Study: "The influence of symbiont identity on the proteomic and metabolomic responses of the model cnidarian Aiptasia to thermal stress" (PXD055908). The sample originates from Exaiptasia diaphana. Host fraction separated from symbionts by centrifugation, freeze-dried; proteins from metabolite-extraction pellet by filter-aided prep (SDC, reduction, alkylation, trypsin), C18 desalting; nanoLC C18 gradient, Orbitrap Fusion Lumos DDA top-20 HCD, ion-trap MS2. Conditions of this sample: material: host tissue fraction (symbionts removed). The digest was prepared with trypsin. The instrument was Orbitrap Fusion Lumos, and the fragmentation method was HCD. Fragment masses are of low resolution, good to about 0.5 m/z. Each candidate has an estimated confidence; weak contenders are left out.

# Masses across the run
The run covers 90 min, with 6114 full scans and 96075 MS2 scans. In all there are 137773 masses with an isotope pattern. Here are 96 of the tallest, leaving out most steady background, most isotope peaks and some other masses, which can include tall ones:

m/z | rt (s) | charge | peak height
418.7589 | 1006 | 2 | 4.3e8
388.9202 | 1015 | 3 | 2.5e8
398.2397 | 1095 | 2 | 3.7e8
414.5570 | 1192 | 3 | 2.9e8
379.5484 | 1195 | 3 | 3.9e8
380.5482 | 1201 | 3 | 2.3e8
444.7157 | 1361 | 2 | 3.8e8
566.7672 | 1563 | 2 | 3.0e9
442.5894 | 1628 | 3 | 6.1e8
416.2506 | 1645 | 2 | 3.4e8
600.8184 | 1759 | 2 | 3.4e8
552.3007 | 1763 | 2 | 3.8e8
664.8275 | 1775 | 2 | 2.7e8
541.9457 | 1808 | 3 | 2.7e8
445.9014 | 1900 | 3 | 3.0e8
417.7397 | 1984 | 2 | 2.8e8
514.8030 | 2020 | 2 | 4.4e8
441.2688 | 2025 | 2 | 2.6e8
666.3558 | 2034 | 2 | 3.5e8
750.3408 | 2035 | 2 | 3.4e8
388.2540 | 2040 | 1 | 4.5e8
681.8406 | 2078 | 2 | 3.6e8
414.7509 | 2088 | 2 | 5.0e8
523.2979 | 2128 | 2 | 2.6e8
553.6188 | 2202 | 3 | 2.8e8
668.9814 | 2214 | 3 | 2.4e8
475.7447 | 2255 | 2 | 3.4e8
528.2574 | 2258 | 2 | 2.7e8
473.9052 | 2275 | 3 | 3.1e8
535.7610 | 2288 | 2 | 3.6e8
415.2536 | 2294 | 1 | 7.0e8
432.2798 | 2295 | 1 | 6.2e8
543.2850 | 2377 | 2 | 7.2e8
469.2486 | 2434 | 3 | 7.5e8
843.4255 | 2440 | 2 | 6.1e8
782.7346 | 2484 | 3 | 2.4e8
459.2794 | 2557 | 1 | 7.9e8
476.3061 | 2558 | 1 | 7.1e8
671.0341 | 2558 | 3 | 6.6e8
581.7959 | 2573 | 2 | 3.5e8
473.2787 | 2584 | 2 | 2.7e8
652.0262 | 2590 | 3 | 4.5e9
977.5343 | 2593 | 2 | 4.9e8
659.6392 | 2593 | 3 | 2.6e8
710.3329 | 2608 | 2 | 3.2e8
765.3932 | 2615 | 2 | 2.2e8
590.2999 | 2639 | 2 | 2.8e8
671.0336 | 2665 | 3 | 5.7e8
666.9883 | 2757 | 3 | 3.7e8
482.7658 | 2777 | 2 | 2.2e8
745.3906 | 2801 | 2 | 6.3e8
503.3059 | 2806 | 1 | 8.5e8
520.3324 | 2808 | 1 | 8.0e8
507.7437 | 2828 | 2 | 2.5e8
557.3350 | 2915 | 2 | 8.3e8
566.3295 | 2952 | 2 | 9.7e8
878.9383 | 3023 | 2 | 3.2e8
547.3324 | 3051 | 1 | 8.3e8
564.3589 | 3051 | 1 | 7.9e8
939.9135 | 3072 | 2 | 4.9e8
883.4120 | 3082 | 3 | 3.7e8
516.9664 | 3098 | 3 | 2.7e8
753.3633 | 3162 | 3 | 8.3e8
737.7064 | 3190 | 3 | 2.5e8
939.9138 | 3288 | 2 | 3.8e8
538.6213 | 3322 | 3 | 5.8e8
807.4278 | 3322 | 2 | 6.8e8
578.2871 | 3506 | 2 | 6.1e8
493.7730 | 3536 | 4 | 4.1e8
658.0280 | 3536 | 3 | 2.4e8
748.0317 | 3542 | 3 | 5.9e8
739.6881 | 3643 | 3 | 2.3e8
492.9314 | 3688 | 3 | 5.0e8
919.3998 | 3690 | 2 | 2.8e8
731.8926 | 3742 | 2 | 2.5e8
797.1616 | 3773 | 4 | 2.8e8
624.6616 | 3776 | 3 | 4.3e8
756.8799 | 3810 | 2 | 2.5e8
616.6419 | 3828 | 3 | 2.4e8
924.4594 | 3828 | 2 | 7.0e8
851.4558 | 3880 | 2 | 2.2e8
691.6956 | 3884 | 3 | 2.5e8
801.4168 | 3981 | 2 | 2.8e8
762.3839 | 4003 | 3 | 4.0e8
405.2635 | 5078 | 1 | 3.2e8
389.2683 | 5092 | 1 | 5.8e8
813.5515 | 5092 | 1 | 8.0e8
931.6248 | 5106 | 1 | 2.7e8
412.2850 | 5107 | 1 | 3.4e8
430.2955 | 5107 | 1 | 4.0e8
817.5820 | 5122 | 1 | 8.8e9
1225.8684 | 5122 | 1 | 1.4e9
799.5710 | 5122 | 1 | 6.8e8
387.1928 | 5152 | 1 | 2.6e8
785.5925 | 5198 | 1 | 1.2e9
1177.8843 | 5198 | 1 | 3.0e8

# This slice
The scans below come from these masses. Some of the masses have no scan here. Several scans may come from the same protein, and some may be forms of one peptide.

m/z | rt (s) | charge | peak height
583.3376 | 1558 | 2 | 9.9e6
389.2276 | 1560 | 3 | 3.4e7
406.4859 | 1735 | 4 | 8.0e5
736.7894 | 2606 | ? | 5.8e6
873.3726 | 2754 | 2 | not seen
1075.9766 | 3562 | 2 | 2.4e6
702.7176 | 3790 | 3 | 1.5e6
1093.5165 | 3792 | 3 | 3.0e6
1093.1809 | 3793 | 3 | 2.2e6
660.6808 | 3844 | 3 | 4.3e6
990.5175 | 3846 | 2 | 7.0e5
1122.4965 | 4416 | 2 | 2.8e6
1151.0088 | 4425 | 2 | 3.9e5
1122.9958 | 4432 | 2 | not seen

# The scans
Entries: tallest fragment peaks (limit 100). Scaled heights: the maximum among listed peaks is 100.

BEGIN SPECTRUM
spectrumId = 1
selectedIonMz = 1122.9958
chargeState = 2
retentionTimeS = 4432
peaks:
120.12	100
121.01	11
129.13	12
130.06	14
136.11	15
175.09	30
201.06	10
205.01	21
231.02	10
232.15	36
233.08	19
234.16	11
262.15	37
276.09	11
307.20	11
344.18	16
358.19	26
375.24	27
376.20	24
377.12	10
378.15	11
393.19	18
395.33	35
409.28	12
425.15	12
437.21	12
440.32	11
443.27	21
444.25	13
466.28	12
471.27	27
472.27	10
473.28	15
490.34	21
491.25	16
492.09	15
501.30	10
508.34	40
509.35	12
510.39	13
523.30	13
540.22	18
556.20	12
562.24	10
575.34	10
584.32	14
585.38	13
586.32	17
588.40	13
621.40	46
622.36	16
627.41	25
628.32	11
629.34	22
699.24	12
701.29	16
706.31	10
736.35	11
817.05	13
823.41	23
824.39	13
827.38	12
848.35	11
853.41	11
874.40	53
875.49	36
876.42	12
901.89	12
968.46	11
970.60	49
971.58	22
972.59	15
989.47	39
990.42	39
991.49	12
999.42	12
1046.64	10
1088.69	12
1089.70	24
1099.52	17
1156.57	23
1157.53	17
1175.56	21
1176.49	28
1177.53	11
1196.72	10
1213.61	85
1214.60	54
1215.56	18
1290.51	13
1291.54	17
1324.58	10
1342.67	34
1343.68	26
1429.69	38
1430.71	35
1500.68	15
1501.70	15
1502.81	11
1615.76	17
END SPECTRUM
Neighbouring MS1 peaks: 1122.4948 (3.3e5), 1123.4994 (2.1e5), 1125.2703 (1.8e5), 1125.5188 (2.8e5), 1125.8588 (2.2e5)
Shortlist:
1) GFFNYDASEGGEFSDILYGR as its M+1 isotope	99%
Protein: G domain-containing protein (A0A913Y1T7)
What each peak is:
* 120.12 = imm. F
* 136.11 = imm. Y
* 175.09 = y1
* 205.01 = b2
* 232.15 = y2
* 395.33 = y3
* 466.28 = b4
* 490.34 = y4-H2O
* 508.34 = y4
* 509.35 = y4 isotope
* 621.40 = y5
* 622.36 = y5 isotope
* 629.34 = b5
* 736.35 = y6
* 823.41 = y7
* 824.39 = y7 isotope
* 874.40 = a8
* 970.60 = y8
* 971.58 = y8 isotope
* 1099.52 = y9
* 1156.57 = y10
* 1157.53 = y10 isotope
* 1213.61 = y11
* 1214.60 = y11 isotope
* 1342.67 = y12
* 1343.68 = y12 isotope
* 1429.69 = y13
* 1430.71 = y13 isotope
* 1500.68 = y14
* 1501.70 = y14 isotope
* 1615.76 = y15

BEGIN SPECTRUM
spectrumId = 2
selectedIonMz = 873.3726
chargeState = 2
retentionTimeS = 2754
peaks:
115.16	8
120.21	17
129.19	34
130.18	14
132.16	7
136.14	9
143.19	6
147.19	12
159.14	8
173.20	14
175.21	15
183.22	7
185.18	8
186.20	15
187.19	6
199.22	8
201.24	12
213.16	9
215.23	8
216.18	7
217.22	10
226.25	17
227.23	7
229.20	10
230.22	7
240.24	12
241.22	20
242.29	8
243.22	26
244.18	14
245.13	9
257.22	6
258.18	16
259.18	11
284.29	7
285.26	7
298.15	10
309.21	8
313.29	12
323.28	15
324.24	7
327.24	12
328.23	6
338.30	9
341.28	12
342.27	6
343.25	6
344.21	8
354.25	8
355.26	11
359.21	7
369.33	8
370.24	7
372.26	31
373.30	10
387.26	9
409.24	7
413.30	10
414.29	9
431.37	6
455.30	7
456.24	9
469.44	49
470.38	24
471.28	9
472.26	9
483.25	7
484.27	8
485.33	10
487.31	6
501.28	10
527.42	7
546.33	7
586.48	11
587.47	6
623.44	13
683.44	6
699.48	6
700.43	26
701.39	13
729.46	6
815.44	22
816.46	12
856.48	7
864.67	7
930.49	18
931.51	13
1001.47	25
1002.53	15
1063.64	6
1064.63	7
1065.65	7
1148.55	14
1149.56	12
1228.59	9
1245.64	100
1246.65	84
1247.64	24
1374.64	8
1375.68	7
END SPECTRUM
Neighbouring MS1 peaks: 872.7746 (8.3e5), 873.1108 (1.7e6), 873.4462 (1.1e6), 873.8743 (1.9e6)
Shortlist:
1) GGQEEPFADDNTFYR	99%
Protein: DEP domain-containing protein (A0A913XUS4)
What each peak is:
* 115.16 = b2
* 120.21 = imm. F
* 136.14 = imm. Y
* 175.21 = y1
* 215.23 = a3
* 226.25 = b3-NH3
* 243.22 = b3
* 338.30 = y2
* 344.21 = a4
* 354.25 = b4-H2O
* 355.26 = b4-NH3
* 372.26 = b4
* 373.30 = b4 isotope
* 483.25 = b5-H2O
* 484.27 = b5-NH3
* 485.33 = y3
* 501.28 = b5
* 586.48 = y4
* 623.44 = y10++
* 683.44 = y5-NH3
* 700.43 = y5
* 701.39 = y5 isotope
* 815.44 = y6
* 930.49 = y7
* 1001.47 = y8
* 1002.53 = y8 isotope
* 1148.55 = y9
* 1149.56 = y9 isotope
* 1228.59 = y10-NH3
* 1245.64 = y10
* 1246.65 = y10 isotope
* 1374.64 = y11
* 1375.68 = y11 isotope

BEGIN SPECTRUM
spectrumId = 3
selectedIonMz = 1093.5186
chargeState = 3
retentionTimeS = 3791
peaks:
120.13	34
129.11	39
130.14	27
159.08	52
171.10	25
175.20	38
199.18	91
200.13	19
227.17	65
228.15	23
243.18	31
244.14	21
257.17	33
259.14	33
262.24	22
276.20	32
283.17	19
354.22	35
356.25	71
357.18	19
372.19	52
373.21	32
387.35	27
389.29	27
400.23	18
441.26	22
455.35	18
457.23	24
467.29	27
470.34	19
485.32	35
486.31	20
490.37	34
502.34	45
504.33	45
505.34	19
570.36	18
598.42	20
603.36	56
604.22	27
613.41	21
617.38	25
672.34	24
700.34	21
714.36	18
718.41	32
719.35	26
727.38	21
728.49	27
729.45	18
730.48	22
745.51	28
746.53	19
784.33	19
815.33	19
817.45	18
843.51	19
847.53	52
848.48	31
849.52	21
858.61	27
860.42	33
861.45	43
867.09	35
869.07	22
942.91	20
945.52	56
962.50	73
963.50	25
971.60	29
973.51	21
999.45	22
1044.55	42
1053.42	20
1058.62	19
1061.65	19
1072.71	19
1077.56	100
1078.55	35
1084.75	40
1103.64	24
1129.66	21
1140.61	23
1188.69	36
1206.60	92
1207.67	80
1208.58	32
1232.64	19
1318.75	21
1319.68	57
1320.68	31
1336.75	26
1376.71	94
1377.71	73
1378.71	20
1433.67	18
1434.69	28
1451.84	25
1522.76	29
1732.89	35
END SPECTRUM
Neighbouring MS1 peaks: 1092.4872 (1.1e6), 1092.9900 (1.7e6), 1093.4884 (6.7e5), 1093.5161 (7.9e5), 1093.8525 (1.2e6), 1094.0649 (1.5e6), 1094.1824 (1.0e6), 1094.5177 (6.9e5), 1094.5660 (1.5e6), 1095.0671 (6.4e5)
Shortlist:
1) LLEELESGQKGGDGNTSWGLEDDEDLTLTR as its M+1 isotope	98%
Protein: UBC core domain-containing protein (A0A913XPV6)
What each peak is:
* 159.08 = imm. W
* 175.20 = y1
* 199.18 = a2
* 227.17 = b2
* 276.20 = y2
* 356.25 = b3
* 357.18 = b3 isotope
* 389.29 = y3
* 467.29 = b4-H2O
* 485.32 = b4
* 490.37 = y4
* 570.36 = a5
* 598.42 = b5
* 603.36 = y5
* 604.22 = y5 isotope
* 718.41 = y6
* 727.38 = b6
* 815.33 = b16++
* 843.51 = a8
* 847.53 = y7
* 848.48 = y7 isotope
* 858.61 = b17++
* 962.50 = y8
* 963.50 = y8 isotope
* 999.45 = b9
* 1077.56 = y9
* 1078.55 = y9 isotope
* 1206.60 = y10
* 1207.67 = y10 isotope
* 1232.64 = y23++
* 1319.68 = y11
* 1320.68 = y11 isotope
* 1376.71 = y12
* 1377.71 = y12 isotope

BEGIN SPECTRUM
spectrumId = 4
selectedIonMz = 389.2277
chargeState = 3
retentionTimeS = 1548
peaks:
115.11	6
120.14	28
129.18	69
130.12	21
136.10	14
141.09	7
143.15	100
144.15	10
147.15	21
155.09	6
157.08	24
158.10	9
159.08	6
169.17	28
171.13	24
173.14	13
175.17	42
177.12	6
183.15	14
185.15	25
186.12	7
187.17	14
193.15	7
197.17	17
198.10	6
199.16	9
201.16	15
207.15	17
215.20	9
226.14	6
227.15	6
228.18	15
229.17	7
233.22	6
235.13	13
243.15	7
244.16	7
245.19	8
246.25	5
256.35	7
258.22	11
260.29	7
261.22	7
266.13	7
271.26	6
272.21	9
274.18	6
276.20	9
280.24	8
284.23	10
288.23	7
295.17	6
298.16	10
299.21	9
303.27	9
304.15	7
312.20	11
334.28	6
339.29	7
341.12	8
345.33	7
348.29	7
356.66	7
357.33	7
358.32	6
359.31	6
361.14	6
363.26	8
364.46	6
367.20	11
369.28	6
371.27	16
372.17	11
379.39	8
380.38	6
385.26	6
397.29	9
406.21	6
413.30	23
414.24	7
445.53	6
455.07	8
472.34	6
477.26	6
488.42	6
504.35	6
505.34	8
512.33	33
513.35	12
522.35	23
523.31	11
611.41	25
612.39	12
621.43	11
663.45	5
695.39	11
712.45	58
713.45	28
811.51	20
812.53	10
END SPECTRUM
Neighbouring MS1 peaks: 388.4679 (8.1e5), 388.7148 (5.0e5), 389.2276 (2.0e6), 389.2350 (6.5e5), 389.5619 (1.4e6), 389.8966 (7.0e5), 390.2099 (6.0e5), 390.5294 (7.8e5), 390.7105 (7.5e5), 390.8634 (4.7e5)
Shortlist:
1) GISPVTVVTHR	80%
2) GLSPVTVVTHR	15%
Protein: G domain-containing protein (A0A913Y1T7)
What each peak is (top candidate):
* 143.15 = a2
* 171.13 = b2
* 175.17 = y1
* 207.15 = y3++
* 258.22 = b3
* 295.17 = y2-NH3
* 312.20 = y2
* 413.30 = y3
* 414.24 = y3 isotope
* 512.33 = y4
* 513.35 = y4 isotope
* 611.41 = y5
* 612.39 = y5 isotope
* 695.39 = y6-NH3
* 712.45 = y6
* 713.45 = y6 isotope
* 811.51 = y7
* 812.53 = y7 isotope

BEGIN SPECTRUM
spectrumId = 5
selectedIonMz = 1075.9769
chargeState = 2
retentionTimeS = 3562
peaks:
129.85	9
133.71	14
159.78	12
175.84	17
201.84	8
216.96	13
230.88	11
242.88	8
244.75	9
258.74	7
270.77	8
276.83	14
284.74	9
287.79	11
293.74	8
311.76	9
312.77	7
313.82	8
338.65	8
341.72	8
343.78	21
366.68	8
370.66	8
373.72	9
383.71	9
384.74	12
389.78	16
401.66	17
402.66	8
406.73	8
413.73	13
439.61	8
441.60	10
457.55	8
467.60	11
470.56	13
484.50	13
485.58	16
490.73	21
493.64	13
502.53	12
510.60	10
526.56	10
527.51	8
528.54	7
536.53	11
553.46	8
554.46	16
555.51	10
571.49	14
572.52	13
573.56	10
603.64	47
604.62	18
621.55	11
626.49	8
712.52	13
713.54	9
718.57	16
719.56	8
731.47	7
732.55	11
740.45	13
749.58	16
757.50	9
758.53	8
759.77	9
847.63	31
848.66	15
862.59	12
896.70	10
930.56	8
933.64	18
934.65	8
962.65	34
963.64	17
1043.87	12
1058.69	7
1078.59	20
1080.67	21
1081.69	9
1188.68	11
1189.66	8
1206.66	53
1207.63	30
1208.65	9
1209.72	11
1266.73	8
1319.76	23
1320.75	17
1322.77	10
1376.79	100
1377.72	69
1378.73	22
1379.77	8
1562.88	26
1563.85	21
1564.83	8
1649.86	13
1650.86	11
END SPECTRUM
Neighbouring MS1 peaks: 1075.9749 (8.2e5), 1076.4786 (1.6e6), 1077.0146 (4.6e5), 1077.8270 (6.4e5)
Shortlist:
1) GGDGNTSWGLEDDEDLTLTR	99%
Protein: UBC core domain-containing protein (A0A913XPV6)
What each peak is:
* 603.64 = y5
* 604.62 = y5 isotope
* 718.57 = y6
* 719.56 = y6 isotope
* 757.50 = b8-H2O
* 847.63 = y7
* 848.66 = y7 isotope
* 962.65 = y8
* 963.64 = y8 isotope
* 1188.68 = y10-H2O
* 1206.66 = y10
* 1207.63 = y10 isotope
* 1319.76 = y11
* 1320.75 = y11 isotope
* 1376.79 = y12
* 1377.72 = y12 isotope
* 1562.88 = y13
* 1563.85 = y13 isotope
* 1649.86 = y14
* 1650.86 = y14 isotope

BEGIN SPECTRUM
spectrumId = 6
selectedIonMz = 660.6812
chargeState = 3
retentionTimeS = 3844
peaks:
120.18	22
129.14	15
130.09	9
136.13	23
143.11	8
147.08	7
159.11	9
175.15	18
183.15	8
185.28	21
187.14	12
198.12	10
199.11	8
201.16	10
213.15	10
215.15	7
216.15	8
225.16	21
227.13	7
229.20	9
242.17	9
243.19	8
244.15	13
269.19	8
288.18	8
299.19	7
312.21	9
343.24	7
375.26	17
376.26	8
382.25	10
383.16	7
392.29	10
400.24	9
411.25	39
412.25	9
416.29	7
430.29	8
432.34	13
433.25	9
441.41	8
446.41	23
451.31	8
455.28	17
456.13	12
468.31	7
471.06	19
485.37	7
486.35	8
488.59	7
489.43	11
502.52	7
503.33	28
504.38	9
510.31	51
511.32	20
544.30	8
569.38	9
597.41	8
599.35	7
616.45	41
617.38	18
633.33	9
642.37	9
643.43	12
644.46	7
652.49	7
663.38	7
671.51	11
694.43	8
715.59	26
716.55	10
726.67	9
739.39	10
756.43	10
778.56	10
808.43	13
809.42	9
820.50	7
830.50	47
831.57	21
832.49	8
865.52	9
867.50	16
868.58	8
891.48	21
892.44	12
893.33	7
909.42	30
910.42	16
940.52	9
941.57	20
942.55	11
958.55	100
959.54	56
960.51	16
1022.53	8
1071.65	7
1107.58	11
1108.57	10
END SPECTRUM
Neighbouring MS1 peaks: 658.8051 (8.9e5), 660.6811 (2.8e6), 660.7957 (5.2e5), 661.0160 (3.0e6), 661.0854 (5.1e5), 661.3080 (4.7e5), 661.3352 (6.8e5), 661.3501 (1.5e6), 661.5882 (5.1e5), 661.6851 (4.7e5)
Shortlist:
1) SHWVPSNTIQDVLQSIR	99%
Protein: UBC core domain-containing protein (A0A913XPV6)
What each peak is:
* 159.11 = imm. W
* 175.15 = y1
* 225.16 = b2
* 288.18 = y2
* 375.26 = y3
* 411.25 = b3
* 412.25 = b3 isotope
* 446.41 = b8-H2O++
* 455.28 = b8++
* 485.37 = y4-H2O
* 486.35 = y4-NH3
* 503.33 = y4
* 504.38 = y4 isotope
* 510.31 = b4
* 511.32 = b4 isotope
* 599.35 = y5-NH3
* 616.45 = y5
* 617.38 = y5 isotope
* 633.33 = b11++
* 694.43 = b6
* 715.59 = y6
* 716.55 = y6 isotope
* 739.39 = b13++
* 808.43 = b7
* 830.50 = y7
* 831.57 = y7 isotope
* 891.48 = b8-H2O
* 892.44 = b8-H2O isotope
* 909.42 = b8
* 910.42 = b8 isotope
* 941.57 = y8-NH3
* 942.55 = y8-NH3 isotope
* 958.55 = y8
* 959.54 = y8 isotope
* 1022.53 = b9
* 1071.65 = y9

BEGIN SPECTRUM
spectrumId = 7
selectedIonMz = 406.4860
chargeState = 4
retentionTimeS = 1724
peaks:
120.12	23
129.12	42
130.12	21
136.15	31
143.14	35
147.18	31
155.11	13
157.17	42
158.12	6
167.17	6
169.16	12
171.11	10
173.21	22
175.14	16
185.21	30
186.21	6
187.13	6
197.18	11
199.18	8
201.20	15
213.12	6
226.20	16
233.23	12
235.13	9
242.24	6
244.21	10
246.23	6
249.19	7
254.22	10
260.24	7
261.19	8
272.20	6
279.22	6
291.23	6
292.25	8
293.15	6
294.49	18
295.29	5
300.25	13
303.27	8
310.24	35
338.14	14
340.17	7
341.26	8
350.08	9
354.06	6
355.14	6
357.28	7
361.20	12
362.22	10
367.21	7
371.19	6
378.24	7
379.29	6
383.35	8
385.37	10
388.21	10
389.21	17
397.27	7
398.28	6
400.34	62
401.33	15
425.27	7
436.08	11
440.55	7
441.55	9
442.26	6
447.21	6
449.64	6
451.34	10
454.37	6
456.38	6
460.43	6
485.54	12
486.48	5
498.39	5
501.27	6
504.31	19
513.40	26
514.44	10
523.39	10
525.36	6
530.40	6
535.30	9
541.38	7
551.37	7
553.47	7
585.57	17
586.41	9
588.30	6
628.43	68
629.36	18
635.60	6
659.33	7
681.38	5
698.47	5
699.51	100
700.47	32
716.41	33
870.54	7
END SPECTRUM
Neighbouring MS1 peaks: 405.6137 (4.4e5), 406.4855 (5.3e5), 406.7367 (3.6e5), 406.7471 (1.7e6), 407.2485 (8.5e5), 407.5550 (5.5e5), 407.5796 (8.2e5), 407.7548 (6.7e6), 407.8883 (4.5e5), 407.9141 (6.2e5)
Shortlist:
1) GISPVTVVTHRDTLK	75%
2) GLSPVTVVTHRDTLK	15%
Protein: G domain-containing protein (A0A913Y1T7)
What each peak is (top candidate):
* 129.12 = y1-H2O
* 143.14 = a2
* 147.18 = y1
* 171.11 = b2
* 260.24 = y2
* 361.20 = y3
* 385.37 = y6++
* 454.37 = b5
* 485.54 = y8++
* 535.30 = y9++
* 585.57 = y10++
* 870.54 = y7

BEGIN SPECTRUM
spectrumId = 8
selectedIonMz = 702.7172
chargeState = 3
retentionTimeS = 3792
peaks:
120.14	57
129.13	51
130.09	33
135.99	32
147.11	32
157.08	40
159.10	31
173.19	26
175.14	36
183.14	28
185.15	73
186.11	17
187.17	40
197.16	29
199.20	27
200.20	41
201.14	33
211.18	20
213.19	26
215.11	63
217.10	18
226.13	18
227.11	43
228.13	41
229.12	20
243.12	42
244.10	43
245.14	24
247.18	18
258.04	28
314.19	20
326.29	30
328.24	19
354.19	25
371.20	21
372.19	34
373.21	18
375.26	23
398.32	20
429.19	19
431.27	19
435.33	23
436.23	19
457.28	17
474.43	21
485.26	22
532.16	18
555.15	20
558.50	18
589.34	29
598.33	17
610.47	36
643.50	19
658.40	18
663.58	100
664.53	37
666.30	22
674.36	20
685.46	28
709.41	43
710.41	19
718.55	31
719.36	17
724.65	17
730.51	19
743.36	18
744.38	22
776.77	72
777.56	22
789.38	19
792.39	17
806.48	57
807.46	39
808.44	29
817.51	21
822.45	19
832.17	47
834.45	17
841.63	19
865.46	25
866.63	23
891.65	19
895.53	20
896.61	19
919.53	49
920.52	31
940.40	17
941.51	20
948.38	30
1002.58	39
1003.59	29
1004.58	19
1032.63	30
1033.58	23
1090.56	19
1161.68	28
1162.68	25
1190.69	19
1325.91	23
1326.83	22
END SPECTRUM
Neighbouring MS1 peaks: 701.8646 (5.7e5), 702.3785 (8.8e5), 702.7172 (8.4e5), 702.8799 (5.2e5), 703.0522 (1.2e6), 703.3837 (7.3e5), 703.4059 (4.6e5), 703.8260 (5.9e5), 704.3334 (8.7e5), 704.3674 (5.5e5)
Shortlist:
1) IALEQPEPLIHFALVC(+57.02)GAK	95%
Protein: DEP domain-containing protein (A0A913XUS4)
What each peak is:
* 120.14 = imm. F
* 129.13 = y1-H2O
* 147.11 = y1
* 157.08 = a2
* 185.15 = b2
* 200.20 = y2-H2O
* 435.33 = y4
* 558.50 = y10++
* 663.58 = y12++
* 718.55 = y7
* 719.36 = y7 isotope
* 730.51 = b13++
* 776.77 = y14++
* 865.46 = y8
* 1002.58 = y9
* 1003.59 = y9 isotope
* 1325.91 = y12
* 1326.83 = y12 isotope

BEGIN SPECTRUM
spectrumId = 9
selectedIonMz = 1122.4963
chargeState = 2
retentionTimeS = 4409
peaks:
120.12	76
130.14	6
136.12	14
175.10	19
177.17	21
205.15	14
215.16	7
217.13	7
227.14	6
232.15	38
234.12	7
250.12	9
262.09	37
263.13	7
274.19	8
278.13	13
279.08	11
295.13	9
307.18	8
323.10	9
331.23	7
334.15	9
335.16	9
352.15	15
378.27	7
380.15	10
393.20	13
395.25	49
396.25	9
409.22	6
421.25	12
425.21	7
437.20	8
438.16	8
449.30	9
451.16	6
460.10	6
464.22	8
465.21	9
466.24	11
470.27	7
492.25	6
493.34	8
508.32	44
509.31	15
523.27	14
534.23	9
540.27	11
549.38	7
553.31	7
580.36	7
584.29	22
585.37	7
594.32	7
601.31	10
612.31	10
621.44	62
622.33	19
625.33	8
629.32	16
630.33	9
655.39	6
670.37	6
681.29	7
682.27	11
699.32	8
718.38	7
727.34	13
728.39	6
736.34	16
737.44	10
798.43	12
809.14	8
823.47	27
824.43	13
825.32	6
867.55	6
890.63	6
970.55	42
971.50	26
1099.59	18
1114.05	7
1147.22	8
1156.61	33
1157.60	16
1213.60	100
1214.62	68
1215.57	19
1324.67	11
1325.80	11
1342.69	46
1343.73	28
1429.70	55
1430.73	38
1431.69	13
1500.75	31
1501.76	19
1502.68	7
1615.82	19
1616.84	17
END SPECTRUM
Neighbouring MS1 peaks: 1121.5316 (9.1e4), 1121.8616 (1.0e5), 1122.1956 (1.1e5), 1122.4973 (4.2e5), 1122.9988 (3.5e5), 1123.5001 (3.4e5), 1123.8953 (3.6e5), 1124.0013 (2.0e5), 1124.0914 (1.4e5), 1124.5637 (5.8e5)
Shortlist:
1) GFFNYDASEGGEFSDILYGR	99%
Protein: G domain-containing protein (A0A913Y1T7)
What each peak is:
* 120.12 = imm. F
* 136.12 = imm. Y
* 175.10 = y1
* 177.17 = a2
* 205.15 = b2
* 215.16 = y2-NH3
* 232.15 = y2
* 334.15 = b3-H2O
* 352.15 = b3
* 378.27 = y3-NH3
* 395.25 = y3
* 396.25 = y3 isotope
* 438.16 = a4
* 449.30 = b4-NH3
* 466.24 = b4
* 508.32 = y4
* 509.31 = y4 isotope
* 601.31 = a5
* 612.31 = b5-NH3
* 621.44 = y5
* 622.33 = y5 isotope
* 629.32 = b5
* 630.33 = b5 isotope
* 718.38 = y6-H2O
* 727.34 = b6-NH3
* 728.39 = b6-NH3 isotope
* 736.34 = y6
* 737.44 = y6 isotope
* 798.43 = b7-NH3
* 823.47 = y7
* 824.43 = y7 isotope
* 970.55 = y8
* 971.50 = y8 isotope
* 1099.59 = y9
* 1156.61 = y10
* 1157.60 = y10 isotope
* 1213.60 = y11
* 1214.62 = y11 isotope
* 1324.67 = y12-H2O
* 1325.80 = y12-H2O isotope
* 1342.69 = y12
* 1343.73 = y12 isotope
* 1429.70 = y13
* 1430.73 = y13 isotope
* 1500.75 = y14
* 1501.76 = y14 isotope
* 1615.82 = y15
* 1616.84 = y15 isotope

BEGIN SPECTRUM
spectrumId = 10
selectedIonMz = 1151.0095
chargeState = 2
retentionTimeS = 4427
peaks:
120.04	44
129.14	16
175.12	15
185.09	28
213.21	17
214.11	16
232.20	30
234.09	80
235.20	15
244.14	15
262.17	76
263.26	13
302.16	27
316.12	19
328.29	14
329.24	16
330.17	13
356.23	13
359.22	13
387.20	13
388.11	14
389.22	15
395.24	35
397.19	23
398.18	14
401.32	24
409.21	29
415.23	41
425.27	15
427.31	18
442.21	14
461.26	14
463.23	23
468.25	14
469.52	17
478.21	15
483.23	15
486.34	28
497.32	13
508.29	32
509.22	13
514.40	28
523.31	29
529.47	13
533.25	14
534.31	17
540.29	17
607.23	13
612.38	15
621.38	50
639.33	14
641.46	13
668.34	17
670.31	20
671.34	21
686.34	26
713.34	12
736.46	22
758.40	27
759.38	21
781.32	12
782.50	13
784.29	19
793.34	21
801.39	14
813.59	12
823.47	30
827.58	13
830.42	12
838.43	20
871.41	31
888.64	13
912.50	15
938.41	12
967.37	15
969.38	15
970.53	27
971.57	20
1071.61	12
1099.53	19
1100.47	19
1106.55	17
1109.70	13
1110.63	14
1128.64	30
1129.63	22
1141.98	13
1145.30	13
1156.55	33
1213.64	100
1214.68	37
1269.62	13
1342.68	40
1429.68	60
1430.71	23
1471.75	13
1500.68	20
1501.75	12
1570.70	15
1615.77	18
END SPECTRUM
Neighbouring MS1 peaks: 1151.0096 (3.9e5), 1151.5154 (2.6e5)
Compared with scan 9, this peptide measures about 57.03 Da heavier. Shared peaks include that scan's y8, y9, y10, y11, y12, y13, y14 and y15. Shifted by that mass: that scan's b2 to 262.17, b3 to 409.21, b4 to 523.31, b5 to 686.34.
Shortlist:
1) (+57.02)-GFFNYDASEGGEFSDILYGR	75%
Protein: G domain-containing protein (A0A913Y1T7), if the peptide is right
What each peak is:
* 120.04 = imm. F
* 175.12 = y1
* 232.20 = y2
* 234.09 = a2
* 244.14 = b2-H2O
* 262.17 = b2
* 395.24 = y3
* 409.21 = b3
* 508.29 = y4
* 509.22 = y4 isotope
* 523.31 = b4
* 621.38 = y5
* 668.34 = b5-H2O
* 686.34 = b5
* 736.46 = y6
* 784.29 = b6-NH3
* 801.39 = b6
* 823.47 = y7
* 970.53 = y8
* 971.57 = y8 isotope
* 1099.53 = y9
* 1141.98 = parent-H2O++
* 1156.55 = y10
* 1213.64 = y11
* 1214.68 = y11 isotope
* 1342.68 = y12
* 1429.68 = y13
* 1430.71 = y13 isotope
* 1500.68 = y14
* 1501.75 = y14 isotope
* 1615.77 = y15

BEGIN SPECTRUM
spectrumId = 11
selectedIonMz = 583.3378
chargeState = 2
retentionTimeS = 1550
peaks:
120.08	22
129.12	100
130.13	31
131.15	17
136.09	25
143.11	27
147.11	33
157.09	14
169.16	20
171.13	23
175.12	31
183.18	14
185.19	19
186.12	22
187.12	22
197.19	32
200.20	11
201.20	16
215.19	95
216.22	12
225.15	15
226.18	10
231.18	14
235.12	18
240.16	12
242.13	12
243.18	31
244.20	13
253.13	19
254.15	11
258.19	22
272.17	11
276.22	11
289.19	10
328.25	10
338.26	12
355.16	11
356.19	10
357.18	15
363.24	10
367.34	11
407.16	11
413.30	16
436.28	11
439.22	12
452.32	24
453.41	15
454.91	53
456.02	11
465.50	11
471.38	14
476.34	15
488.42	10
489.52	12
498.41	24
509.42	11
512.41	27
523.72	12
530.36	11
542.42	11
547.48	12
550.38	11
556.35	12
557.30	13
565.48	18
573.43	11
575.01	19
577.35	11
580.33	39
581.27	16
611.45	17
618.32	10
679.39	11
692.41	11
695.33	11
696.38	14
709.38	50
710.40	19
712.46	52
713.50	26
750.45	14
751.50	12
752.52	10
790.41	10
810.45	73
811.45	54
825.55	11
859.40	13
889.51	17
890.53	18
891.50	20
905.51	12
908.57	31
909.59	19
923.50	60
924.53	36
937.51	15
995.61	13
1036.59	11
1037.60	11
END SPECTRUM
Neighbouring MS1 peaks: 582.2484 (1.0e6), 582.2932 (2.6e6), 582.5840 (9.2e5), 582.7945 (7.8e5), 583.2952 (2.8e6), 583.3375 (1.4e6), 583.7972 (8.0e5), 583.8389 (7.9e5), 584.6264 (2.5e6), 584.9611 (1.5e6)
Shortlist:
1) GISPVTVVTHR	80%
2) GLSPVTVVTHR	15%
Protein: G domain-containing protein (A0A913Y1T7)
What each peak is (top candidate):
* 143.11 = a2
* 157.09 = y1-H2O
* 171.13 = b2
* 175.12 = y1
* 240.16 = b3-H2O
* 258.19 = b3
* 355.16 = b4
* 413.30 = y3
* 436.28 = b5-H2O
* 454.91 = y8++
* 498.41 = y9++
* 512.41 = y4
* 611.45 = y5
* 712.46 = y6
* 713.50 = y6 isotope
* 811.45 = y7
* 890.53 = y8-H2O
* 891.50 = y8-NH3
* 908.57 = y8
* 909.59 = y8 isotope
* 995.61 = y9

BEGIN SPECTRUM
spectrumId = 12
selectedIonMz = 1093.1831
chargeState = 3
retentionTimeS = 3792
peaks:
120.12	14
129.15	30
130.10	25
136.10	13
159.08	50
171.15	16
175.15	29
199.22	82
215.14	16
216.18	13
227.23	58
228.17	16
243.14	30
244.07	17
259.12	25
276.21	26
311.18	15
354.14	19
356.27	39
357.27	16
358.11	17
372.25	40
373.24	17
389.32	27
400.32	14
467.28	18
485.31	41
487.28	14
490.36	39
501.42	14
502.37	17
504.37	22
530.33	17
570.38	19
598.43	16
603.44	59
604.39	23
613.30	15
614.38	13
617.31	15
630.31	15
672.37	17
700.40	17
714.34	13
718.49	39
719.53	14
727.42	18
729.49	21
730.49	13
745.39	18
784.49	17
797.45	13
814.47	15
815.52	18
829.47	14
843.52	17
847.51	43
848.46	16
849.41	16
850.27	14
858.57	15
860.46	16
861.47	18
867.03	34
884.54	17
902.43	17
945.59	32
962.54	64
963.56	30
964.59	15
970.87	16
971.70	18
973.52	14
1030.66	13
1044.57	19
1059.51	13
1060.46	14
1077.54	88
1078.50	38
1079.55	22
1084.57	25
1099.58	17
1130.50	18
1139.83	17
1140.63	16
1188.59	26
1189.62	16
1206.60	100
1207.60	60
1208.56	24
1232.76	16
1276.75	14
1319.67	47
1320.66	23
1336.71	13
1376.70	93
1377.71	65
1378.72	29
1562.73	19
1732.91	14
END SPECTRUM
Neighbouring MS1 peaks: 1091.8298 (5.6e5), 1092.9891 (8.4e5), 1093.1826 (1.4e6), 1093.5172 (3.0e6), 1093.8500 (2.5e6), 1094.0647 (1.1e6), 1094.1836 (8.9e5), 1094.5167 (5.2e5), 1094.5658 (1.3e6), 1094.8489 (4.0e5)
Compared with scan 5, this peptide measures about 1126.59 Da heavier. The peaks in common include that scan's y5, y6, y7, y8, y10, y11, y12 and y13.
Shortlist:
1) LLEELESGQKGGDGNTSWGLEDDEDLTLTR	99%
Protein: UBC core domain-containing protein (A0A913XPV6)
What each peak is:
* 159.08 = imm. W
* 175.15 = y1
* 199.22 = a2
* 227.23 = b2
* 243.14 = b4++
* 276.21 = y2
* 356.27 = b3
* 372.25 = y3-NH3
* 389.32 = y3
* 467.28 = b4-H2O
* 485.31 = b4
* 490.36 = y4
* 570.38 = a5
* 598.43 = b5
* 603.44 = y5
* 604.39 = y5 isotope
* 700.40 = y6-H2O
* 718.49 = y6
* 719.53 = y6 isotope
* 727.42 = b6
* 814.47 = b7
* 829.47 = y7-H2O
* 843.52 = a8
* 847.51 = y7
* 848.46 = y7 isotope
* 849.41 = b17-H2O++
* 858.57 = b17++
* 962.54 = y8
* 963.56 = y8 isotope
* 1059.51 = y9-H2O
* 1077.54 = y9
* 1078.50 = y9 isotope
* 1188.59 = y10-H2O
* 1206.60 = y10
* 1207.60 = y10 isotope
* 1232.76 = y23++
* 1319.67 = y11
* 1320.66 = y11 isotope
* 1376.70 = y12
* 1377.71 = y12 isotope
* 1562.73 = y13

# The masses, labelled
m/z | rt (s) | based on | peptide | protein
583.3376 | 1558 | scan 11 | GISPVTVVTHR (I or L uncertain) | G domain-containing protein (A0A913Y1T7)
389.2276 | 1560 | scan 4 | GISPVTVVTHR (I or L uncertain) | G domain-containing protein (A0A913Y1T7)
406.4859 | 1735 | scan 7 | GISPVTVVTHRDTLK (I or L uncertain) | G domain-containing protein (A0A913Y1T7)
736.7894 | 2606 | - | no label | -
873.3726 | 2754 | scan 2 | GGQEEPFADDNTFYR | DEP domain-containing protein (A0A913XUS4)
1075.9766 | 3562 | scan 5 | GGDGNTSWGLEDDEDLTLTR | UBC core domain-containing protein (A0A913XPV6)
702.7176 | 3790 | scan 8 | IALEQPEPLIHFALVC(+57.02)GAK | DEP domain-containing protein (A0A913XUS4)
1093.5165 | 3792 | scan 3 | LLEELESGQKGGDGNTSWGLEDDEDLTLTR as its M+1 isotope | UBC core domain-containing protein (A0A913XPV6)
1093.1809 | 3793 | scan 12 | LLEELESGQKGGDGNTSWGLEDDEDLTLTR | UBC core domain-containing protein (A0A913XPV6)
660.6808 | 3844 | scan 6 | SHWVPSNTIQDVLQSIR | UBC core domain-containing protein (A0A913XPV6)
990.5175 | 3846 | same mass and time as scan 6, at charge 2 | SHWVPSNTIQDVLQSIR | UBC core domain-containing protein (A0A913XPV6)
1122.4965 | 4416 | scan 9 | GFFNYDASEGGEFSDILYGR | G domain-containing protein (A0A913Y1T7)
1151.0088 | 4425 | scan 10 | (+57.02)-GFFNYDASEGGEFSDILYGR (uncertain) | G domain-containing protein (A0A913Y1T7), if the peptide is right
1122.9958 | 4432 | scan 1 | GFFNYDASEGGEFSDILYGR as its M+1 isotope | G domain-containing protein (A0A913Y1T7)

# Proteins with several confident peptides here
- Scans 1, 4, 7, 9 and 11: 3 peptides of G domain-containing protein (A0A913Y1T7). These scans cover residues 192-211 and 274-288 of its 360 residues. Scan 10 may belong here too.
- Scans 2 and 8: 2 peptides of DEP domain-containing protein (A0A913XUS4). These scans cover residues 185-199 and 359-377 of its 477 residues.
- Scans 3, 5, 6 and 12: 3 peptides of UBC core domain-containing protein (A0A913XPV6). These scans cover residues 16-45 and 108-124 of its 144 residues.